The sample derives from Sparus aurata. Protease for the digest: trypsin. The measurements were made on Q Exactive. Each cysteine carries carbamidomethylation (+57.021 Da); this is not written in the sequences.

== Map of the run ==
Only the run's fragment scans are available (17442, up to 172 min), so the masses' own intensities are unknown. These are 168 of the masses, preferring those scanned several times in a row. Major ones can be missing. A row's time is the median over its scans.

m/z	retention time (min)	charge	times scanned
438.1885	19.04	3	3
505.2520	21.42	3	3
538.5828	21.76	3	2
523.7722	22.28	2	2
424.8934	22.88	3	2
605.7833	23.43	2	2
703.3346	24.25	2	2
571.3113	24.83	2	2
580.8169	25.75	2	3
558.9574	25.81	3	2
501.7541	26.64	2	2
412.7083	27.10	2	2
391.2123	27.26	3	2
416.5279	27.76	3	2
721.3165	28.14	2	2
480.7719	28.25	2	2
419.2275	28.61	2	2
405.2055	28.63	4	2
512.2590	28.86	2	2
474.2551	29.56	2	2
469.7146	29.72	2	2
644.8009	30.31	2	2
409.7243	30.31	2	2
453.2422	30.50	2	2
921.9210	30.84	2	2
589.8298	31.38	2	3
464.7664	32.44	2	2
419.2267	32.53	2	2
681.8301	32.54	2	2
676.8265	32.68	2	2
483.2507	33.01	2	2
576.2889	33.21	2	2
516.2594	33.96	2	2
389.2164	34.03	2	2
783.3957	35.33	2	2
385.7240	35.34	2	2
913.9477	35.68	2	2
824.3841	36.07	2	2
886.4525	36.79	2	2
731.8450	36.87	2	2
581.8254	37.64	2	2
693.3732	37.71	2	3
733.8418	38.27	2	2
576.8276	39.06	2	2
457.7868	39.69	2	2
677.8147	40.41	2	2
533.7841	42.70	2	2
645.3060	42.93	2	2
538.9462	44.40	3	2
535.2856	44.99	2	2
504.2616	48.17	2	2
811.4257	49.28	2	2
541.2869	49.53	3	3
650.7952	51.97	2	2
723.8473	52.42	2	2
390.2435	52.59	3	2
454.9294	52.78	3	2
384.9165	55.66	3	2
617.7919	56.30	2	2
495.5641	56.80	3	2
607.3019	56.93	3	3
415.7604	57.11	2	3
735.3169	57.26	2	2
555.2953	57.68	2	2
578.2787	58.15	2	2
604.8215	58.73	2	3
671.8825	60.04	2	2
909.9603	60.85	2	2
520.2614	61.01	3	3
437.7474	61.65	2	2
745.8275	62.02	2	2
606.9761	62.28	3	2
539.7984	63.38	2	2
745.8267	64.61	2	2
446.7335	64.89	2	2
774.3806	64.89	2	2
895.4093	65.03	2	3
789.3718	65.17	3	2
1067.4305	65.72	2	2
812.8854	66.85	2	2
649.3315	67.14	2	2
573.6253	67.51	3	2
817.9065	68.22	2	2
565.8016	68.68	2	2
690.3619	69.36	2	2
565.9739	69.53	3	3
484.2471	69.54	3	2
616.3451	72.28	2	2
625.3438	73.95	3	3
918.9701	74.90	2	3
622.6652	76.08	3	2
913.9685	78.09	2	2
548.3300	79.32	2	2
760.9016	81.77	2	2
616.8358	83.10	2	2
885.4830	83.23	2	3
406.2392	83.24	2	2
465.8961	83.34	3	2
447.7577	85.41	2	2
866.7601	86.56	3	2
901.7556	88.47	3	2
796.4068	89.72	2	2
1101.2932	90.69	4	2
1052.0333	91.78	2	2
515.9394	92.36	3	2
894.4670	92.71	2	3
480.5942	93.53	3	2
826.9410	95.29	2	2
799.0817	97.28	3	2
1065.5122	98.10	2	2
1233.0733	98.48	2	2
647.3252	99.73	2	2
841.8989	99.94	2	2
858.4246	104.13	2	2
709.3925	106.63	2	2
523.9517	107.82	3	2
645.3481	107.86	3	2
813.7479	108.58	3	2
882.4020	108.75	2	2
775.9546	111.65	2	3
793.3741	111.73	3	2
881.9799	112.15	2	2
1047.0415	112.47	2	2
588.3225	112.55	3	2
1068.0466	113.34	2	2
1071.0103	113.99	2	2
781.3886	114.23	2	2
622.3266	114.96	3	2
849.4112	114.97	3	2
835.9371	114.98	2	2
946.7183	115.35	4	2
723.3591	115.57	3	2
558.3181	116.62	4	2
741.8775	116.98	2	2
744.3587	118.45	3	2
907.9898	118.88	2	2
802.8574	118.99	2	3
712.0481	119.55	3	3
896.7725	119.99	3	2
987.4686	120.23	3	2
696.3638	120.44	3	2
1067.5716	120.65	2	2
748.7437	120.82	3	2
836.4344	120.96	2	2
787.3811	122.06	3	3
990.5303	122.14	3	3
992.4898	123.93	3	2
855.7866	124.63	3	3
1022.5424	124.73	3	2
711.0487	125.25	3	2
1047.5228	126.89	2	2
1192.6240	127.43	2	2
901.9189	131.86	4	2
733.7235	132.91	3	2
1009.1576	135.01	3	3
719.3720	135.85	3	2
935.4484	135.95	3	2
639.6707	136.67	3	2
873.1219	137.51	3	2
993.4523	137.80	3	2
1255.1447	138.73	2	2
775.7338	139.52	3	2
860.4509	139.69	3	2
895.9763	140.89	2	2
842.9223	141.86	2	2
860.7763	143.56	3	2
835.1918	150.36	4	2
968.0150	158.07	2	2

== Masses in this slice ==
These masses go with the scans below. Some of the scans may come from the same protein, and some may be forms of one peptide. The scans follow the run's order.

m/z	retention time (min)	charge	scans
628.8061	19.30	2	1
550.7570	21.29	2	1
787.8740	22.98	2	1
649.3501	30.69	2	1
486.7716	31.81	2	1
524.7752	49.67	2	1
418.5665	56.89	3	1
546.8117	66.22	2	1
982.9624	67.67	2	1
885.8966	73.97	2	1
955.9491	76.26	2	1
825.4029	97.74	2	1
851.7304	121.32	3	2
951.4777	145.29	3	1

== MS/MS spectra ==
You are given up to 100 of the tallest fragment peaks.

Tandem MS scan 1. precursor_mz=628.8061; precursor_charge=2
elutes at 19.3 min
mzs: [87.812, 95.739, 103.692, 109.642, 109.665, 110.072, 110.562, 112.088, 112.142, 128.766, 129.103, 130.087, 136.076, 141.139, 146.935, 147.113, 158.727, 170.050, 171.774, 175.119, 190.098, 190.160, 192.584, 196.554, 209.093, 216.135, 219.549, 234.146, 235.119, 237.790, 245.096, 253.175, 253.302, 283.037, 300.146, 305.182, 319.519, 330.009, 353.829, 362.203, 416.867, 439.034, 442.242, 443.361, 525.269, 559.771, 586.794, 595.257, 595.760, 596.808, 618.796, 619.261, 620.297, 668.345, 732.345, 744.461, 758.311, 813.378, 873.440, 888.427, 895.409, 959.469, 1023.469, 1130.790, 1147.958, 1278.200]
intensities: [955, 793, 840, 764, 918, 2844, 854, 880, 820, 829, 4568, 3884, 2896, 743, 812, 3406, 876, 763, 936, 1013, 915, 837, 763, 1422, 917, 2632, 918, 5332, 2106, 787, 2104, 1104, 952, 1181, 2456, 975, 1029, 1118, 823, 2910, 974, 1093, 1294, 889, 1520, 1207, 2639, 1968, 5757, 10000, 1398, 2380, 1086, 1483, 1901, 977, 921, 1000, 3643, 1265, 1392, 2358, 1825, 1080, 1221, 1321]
Assignment: RSNM[+15.9949]NIYGASK (0.99)
Matched peaks:
- 596.808: p-64^2
- 234.146: y2
- 129.103: y1-18
- 130.087: y1-17
- 147.113: y1
- 362.203: y4
- 136.076: imm. Y
- 216.135: y2-18
- 619.261: b5
- 959.469: b9-64
- 732.345: b6
- 1023.469: b9
- 525.269: y5
- 668.345: b6-64
- 895.409: b7
- 888.427: b8-64
- 620.297: p-17^2
- 305.182: y3
- 112.088: imm. R-17

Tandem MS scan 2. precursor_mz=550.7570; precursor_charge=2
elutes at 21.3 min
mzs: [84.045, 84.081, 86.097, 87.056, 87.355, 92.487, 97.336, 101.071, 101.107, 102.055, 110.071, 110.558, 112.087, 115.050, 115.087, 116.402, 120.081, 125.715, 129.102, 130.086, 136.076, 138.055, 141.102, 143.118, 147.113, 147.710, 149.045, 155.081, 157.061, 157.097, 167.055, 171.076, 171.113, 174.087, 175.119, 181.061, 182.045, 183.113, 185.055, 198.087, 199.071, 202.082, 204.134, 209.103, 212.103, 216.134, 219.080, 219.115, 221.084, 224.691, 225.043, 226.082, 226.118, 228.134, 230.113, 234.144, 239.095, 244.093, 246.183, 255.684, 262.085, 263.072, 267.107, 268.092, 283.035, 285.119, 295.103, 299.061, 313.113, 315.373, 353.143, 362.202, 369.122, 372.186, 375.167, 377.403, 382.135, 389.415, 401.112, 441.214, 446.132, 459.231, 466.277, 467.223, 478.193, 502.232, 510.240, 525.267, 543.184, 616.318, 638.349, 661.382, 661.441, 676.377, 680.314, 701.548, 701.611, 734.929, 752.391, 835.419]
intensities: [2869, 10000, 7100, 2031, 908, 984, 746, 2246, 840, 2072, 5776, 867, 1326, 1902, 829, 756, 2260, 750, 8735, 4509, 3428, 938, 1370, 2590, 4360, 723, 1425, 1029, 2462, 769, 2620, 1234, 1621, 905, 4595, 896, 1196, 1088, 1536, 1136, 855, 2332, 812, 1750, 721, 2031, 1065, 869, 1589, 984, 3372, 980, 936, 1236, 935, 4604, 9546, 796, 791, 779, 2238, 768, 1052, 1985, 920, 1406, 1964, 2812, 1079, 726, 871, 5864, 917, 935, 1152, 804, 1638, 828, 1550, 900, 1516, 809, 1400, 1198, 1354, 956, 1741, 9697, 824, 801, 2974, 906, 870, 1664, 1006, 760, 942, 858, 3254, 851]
Compared with scan 1, the neutral mass is about 156.10 Da lighter. The peaks in common include scan 1's y1, y2, y4 and y5.
Assignment: SNM[+15.9949]NIYGASK (0.99)
Matched peaks:
- 84.081: imm. K-17
- 525.267: y5
- 129.102: y1-18
- 86.097: imm. L/I
- 362.202: y4
- 234.144: y2
- 130.086: y1-17
- 147.113: y1
- 136.076: imm. Y
- 752.391: y7
- 638.349: y6
- 202.082: b2
- 87.056: imm. N
- 216.134: y2-18
- 185.055: b2-17
- 446.132: b4-17
- 285.119: b3-64
- 375.167: M[+15.9949]NI internal
- 174.087: a2
- 441.214: y8-18^2
- 101.107: imm. K

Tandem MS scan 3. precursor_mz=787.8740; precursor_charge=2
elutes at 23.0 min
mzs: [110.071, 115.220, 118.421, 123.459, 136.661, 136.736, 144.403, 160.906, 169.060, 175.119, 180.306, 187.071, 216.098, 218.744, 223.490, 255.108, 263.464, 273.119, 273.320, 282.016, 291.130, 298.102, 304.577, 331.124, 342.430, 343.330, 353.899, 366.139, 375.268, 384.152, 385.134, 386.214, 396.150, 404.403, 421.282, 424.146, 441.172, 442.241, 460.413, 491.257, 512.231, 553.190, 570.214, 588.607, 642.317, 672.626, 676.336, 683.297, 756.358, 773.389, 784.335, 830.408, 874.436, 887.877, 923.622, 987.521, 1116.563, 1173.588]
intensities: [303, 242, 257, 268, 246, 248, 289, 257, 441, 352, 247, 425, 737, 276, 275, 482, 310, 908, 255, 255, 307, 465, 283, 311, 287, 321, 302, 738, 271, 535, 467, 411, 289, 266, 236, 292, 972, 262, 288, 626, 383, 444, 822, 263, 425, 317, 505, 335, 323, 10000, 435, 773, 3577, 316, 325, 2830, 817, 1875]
Assignment: EGSQGELTPANSQTR (0.99)
Matched peaks:
- 773.389: y7
- 874.436: y8
- 987.521: y9
- 1173.588: y11
- 441.172: b5-18
- 273.119: GSQ internal
- 570.214: b6-18
- 1116.563: y10
- 216.098: SQ internal
- 491.257: y4
- 384.152: b4-18
- 676.336: y6
- 255.108: GSQ-18 internal
- 385.134: b4-17
- 169.060: b2-18
- 187.071: b2
- 642.317: y12-18^2
- 386.214: y3-18
- 175.119: y1
- 683.297: b7-18
- 756.358: y7-17

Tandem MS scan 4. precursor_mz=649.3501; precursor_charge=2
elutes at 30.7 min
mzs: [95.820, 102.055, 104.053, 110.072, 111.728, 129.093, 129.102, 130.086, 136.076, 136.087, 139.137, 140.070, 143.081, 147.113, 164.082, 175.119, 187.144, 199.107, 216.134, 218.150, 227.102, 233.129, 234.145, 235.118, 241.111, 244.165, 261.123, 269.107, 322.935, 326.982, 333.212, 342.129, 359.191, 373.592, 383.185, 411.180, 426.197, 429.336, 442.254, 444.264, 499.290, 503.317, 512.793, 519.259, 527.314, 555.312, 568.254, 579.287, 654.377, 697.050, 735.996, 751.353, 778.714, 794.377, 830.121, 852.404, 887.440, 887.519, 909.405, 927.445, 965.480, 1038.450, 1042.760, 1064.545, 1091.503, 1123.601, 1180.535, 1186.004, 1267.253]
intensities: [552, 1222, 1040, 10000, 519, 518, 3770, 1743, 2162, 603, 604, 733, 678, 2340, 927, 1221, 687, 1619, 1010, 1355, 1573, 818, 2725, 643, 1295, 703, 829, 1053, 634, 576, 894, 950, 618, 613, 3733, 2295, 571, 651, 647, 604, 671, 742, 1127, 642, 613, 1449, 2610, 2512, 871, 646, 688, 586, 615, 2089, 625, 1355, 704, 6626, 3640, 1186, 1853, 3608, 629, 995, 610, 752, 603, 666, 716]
Assignment: AAMHPVTSGLVSK (0.99)
Matched peaks:
- 110.072: imm. H
- 887.519: y9
- 129.102: y1-18
- 383.185: a4
- 234.145: y2
- 147.113: y1
- 411.180: b4
- 965.480: b10
- 130.086: y1-17
- 555.312: PVTSGL internal
- 852.404: b9
- 512.793: y10^2
- 104.053: imm. M
- 216.134: y2-18
- 1064.545: b11
- 333.212: y3
- 503.317: y5
- 143.081: b2
- 359.191: TSGL internal
- 444.264: y9^2
Another precursor seems to contribute: YPEDGSAPYGSR, 2+, precursor 649.79. Ions: y1 175.119, b2 261.123, y5 579.287, y8 794.377, y9 909.405, y10 1038.450

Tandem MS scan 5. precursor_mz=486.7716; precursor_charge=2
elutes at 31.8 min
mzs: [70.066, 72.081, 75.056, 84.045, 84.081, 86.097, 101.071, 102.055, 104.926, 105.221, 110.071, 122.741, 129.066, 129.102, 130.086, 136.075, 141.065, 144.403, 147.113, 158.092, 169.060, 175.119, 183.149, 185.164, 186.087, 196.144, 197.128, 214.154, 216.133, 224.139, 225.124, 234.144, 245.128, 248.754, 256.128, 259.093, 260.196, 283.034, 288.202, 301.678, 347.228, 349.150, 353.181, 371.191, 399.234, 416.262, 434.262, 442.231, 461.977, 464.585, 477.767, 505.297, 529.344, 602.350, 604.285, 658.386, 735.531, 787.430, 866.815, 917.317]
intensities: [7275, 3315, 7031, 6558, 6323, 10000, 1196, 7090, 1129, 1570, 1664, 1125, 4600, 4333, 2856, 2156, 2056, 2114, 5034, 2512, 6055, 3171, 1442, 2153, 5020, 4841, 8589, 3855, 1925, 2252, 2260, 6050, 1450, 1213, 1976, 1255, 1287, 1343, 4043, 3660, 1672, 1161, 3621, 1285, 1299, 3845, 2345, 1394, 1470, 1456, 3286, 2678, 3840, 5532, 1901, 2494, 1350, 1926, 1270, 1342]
Assignment: QLEPASLSK (0.99)
Matched peaks:
- 86.097: imm. L/I
- 70.066: imm. P
- 102.055: imm. E
- 84.045: imm. E-18
- 84.081: imm. K-17
- 234.144: y2
- 602.350: y6
- 147.113: y1
- 129.102: y1-18
- 214.154: a2
- 301.678: y6^2
- 353.181: b3-18
- 477.767: p-18^2
- 130.086: y1-17
- 505.297: y5
- 434.262: y4
- 225.124: b2-17
- 224.139: b2-18
- 256.128: PAS internal
- 216.133: y2-18
- 347.228: y3
- 371.191: b3
- 101.071: a1

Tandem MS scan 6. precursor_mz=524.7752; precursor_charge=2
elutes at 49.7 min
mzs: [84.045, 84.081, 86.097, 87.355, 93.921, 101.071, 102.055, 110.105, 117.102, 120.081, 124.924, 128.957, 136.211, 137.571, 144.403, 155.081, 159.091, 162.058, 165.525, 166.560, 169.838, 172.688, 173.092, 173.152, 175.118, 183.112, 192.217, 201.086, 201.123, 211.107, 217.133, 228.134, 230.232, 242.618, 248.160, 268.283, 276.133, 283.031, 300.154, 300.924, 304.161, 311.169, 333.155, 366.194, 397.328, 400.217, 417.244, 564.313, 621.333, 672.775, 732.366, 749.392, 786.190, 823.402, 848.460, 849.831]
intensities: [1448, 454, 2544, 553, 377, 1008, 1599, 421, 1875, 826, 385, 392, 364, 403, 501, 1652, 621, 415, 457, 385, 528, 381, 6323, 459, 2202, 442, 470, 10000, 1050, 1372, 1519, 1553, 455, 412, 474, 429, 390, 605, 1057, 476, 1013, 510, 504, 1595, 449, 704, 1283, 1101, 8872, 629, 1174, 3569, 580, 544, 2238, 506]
Assignment: AEVQGFIER (0.99)
Matched peaks:
- 201.086: b2
- 621.333: y5
- 173.092: a2
- 749.392: y6
- 86.097: imm. L/I
- 848.460: y7
- 175.118: y1
- 102.055: imm. E
- 366.194: y6-18^2
- 228.134: VQ internal
- 84.045: imm. E-18
- 417.244: y3
- 732.366: y6-17
- 564.313: y4
- 300.154: b3
- 304.161: y2
- 101.071: imm. Q
- 120.081: imm. F
- 400.217: y3-17
- 311.169: y5^2
- 333.155: QGF internal

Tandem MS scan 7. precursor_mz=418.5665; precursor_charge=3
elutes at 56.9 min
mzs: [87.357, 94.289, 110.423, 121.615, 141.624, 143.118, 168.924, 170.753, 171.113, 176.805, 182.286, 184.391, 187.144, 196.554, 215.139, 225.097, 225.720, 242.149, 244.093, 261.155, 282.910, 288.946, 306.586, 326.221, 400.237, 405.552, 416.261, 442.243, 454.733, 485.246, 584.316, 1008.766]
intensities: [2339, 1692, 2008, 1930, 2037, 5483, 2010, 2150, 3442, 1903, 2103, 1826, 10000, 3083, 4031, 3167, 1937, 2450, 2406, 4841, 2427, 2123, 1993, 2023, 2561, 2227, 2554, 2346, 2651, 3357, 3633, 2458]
Assignment: ITLQDVVSHNK (0.90)
Matched peaks:
- 187.144: a2
- 261.155: y2
- 215.139: b2
- 584.316: y5
- 485.246: y4
- 454.733: y8-18^2

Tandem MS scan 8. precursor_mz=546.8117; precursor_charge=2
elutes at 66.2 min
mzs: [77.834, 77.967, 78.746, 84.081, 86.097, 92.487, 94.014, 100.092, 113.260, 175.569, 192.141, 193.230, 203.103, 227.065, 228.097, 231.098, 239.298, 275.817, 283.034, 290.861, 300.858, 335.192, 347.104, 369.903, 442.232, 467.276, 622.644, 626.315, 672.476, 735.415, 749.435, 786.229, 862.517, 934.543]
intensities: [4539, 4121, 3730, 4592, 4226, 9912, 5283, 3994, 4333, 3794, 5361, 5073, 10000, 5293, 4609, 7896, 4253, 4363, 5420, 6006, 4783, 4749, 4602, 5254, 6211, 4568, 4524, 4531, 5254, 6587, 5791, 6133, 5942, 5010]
Assignment: TEISLTLTSK (0.90)
Matched peaks:
- 203.103: a2
- 231.098: b2
- 862.517: y8
- 749.435: y7
- 335.192: y3
- 84.081: imm. K-17
- 86.097: imm. L/I

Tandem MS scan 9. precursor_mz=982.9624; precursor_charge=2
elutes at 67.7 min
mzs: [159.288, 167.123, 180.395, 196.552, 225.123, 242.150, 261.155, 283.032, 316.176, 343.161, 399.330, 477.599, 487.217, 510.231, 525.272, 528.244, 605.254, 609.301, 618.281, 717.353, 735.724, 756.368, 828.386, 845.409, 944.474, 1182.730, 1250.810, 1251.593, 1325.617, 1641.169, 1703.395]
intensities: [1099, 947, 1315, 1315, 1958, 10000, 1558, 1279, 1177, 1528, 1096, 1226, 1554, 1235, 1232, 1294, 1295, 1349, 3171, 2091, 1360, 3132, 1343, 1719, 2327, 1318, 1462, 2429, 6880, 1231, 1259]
Assignment: IQIEDDGSYVQVNQDGGK (0.90)
Matched peaks:
- 242.150: b2
- 618.281: y6
- 1251.593: y12
- 944.474: y9
- 717.353: y7
- 225.123: b2-17
- 845.409: y8
- 261.155: y3
- 487.217: y5-17
- 828.386: y8-17

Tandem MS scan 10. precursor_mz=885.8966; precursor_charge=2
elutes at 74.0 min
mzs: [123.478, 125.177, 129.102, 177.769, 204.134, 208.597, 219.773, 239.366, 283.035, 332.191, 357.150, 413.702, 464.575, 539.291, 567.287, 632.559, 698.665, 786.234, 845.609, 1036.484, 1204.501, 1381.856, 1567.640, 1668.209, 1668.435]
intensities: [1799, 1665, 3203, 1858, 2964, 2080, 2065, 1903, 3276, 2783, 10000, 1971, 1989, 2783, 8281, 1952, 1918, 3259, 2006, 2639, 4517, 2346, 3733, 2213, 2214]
Assignment: [+27.9949]-RGDPIPEGWGCDAQGK (0.40)
Matched peaks:
- 357.150: b3
- 567.287: b5
- 1204.501: y11
- 1567.640: b14
- 129.102: y1-18
- 204.134: y2
- 332.191: y3
- 539.291: a5
- 1036.484: b9

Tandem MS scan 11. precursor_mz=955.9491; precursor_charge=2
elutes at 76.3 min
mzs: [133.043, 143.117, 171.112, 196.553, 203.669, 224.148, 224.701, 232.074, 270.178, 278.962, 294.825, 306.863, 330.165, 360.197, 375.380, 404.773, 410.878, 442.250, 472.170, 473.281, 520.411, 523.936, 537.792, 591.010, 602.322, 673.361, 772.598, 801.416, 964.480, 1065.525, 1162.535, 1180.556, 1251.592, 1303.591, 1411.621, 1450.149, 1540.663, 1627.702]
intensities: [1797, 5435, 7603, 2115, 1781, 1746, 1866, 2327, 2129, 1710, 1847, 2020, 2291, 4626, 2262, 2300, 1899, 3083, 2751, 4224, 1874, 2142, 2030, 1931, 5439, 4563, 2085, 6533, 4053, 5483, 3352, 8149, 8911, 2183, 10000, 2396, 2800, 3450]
Assignment: AVLSECADTYQAELGQR (0.99)
Matched peaks:
- 1411.621: y12
- 1251.592: y11
- 1180.556: y10
- 171.112: b2
- 801.416: y7
- 1065.525: y9
- 602.322: y5
- 143.117: a2
- 360.197: y3
- 673.361: y6
- 473.281: y4
- 964.480: y8
- 1627.702: y14
- 1162.535: y10-18
- 1540.663: y13
- 232.074: CA internal
- 330.165: LSE internal
- 133.043: imm. C(cam)

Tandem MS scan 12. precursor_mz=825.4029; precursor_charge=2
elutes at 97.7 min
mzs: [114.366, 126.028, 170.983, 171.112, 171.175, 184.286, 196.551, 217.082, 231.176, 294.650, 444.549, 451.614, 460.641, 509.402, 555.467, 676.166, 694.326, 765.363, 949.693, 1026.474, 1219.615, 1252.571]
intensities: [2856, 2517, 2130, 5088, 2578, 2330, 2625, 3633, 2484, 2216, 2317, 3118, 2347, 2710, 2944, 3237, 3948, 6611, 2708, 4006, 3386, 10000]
Assignment: VAINPENFASGFNNR (0.90)
Matched peaks:
- 1252.571: y11
- 765.363: y7
- 171.112: b2
- 1026.474: y9
- 694.326: y6

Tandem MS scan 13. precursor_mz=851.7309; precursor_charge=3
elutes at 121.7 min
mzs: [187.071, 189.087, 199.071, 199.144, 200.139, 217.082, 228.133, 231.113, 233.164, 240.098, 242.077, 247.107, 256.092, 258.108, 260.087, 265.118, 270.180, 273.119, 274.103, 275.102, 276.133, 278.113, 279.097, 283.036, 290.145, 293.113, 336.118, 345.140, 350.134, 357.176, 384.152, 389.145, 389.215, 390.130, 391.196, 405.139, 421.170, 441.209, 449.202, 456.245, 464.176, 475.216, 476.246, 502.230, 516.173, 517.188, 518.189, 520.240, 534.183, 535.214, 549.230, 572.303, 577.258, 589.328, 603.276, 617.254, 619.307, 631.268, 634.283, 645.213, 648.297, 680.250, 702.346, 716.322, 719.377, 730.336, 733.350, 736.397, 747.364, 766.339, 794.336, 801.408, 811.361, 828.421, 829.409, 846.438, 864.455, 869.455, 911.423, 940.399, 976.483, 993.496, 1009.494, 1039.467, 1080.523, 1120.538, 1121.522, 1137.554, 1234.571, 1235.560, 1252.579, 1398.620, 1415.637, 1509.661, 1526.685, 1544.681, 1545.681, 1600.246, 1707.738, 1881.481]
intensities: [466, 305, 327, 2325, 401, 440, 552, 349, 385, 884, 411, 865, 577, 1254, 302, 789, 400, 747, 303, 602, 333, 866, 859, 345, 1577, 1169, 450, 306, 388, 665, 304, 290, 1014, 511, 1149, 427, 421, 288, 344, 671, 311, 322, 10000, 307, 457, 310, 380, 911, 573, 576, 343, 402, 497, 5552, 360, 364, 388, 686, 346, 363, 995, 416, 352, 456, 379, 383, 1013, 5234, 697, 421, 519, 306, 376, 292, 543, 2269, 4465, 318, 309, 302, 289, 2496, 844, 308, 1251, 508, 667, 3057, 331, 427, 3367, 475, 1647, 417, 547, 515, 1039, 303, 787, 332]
Assignment: VVAGEYNLYEYDGSEQFISVDR (0.75)
Matched peaks:
- 476.246: y4
- 589.328: y5
- 736.397: y6
- 864.455: y7
- 1252.579: y11
- 1137.554: y10
- 993.496: y8
- 199.144: b2
- 846.438: b8
- 1415.637: y12
- 290.145: y2
- 258.108: EQ internal
- 1080.523: y9
- 293.113: EY internal
- 391.196: YNL internal
- 389.215: y3
- 733.350: b7
- 520.240: EYNL internal
- 240.098: EQ-18 internal
- 278.113: YN internal
- 279.097: YD internal
- 1009.494: b9
- 265.118: EY-28 internal
- 1707.738: y14
- 273.119: y2-17
- 456.245: b5
- 1121.522: b10-17
- 357.176: VAGE internal
- 275.102: EY-18 internal
- 256.092: GSE-18 internal
- 228.133: NL internal
- 1526.685: y13-18
- 829.409: b8-17
- 1544.681: y13
- 1120.538: b10-18
- 1398.620: b12-18
- 187.071: GE internal
- 716.322: b7-17
- 336.118: YDG internal
- 217.082: SE internal
- 1235.560: y11-17
- 421.170: AGEY internal
- 242.077: DGS-18 internal
- 572.303: y5-17
- 200.139: NL-28 internal
- 270.180: b3
- 350.134: GEY internal
- 619.307: b6
- 719.377: y6-17
- 276.133: QF internal
- 1234.571: y11-18
- 199.071: SE-18 internal
- 464.176: GEYN internal
- 345.140: SEQ internal
- 189.087: SE-28 internal
- 274.103: GSE internal
- 260.087: DGS internal
- 828.421: b8-18

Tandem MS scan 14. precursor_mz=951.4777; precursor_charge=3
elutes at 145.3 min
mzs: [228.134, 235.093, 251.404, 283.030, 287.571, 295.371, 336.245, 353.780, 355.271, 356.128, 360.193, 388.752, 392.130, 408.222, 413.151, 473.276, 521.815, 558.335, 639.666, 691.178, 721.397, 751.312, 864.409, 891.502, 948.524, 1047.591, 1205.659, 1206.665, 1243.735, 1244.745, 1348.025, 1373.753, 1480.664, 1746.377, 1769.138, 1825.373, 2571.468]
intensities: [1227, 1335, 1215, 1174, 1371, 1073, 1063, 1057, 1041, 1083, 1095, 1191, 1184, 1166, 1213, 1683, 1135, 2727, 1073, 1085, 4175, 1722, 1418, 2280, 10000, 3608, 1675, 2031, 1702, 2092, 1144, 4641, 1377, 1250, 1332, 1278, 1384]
Assignment: MMEPVYLVEVQCPASAVGGIYGVLNR (0.90)
Matched peaks:
- 948.524: y9
- 1373.753: y14
- 721.397: y6
- 1047.591: y10
- 558.335: y5
- 891.502: y8
- 1206.665: y12 13C
- 751.312: b6
- 473.276: PVYL internal
- 1205.659: y12
- 235.093: a2
- 228.134: VQ internal
- 392.130: b3
- 360.193: PVY internal

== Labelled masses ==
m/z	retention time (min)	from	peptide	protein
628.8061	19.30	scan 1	RSNM[+15.9949]NIYGASK	MTTP
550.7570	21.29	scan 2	SNM[+15.9949]NIYGASK	MTTP
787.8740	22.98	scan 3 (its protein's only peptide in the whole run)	EGSQGELTPANSQTR	GPS1 (rests on one peptide)
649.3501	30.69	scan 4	AAMHPVTSGLVSK	LTA4H
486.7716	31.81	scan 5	QLEPASLSK	MTTP
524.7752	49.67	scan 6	AEVQGFIER	Uncharacterized oxidoreductase YjmC-like (A0A671UD72)
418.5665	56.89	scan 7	ITLQDVVSHNK	IQGAP2
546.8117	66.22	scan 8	TEISLTLTSK	IQGAP2
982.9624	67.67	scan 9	IQIEDDGSYVQVNQDGGK	CIAO3
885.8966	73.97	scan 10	[+27.9949]-RGDPIPEGWGCDAQGK (only a guess)	Uncharacterized oxidoreductase YjmC-like (A0A671UD72), if the peptide is right
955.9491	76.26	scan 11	AVLSECADTYQAELGQR	a variant or close relative of IQGAP2
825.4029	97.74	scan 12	VAINPENFASGFNNR	Uncharacterized oxidoreductase YjmC-like (A0A671UD72)
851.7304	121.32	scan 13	VVAGEYNLYEYDGSEQFISVDR (uncertain)	-
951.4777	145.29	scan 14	MMEPVYLVEVQCPASAVGGIYGVLNR	EEF2

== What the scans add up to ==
- Scans 1, 2 and 5: 3 peptides of Microsomal triglyceride transfer protein (MTTP, A0A671WSY9). These scans cover residues 320-328 and 651-661 of its 893 residues.
- Scans 6 and 12: 2 peptides of Uncharacterized oxidoreductase YjmC-like (LOC115587339, A0A671UD72). These scans cover residues 9-17 and 277-291 of its 362 residues. Scan 10 may belong here too.
- Scans 7, 8 and 11: 3 peptides of IQ motif containing GTPase activating protein 2 (IQGAP2, A0A671TM12) or of its close relatives.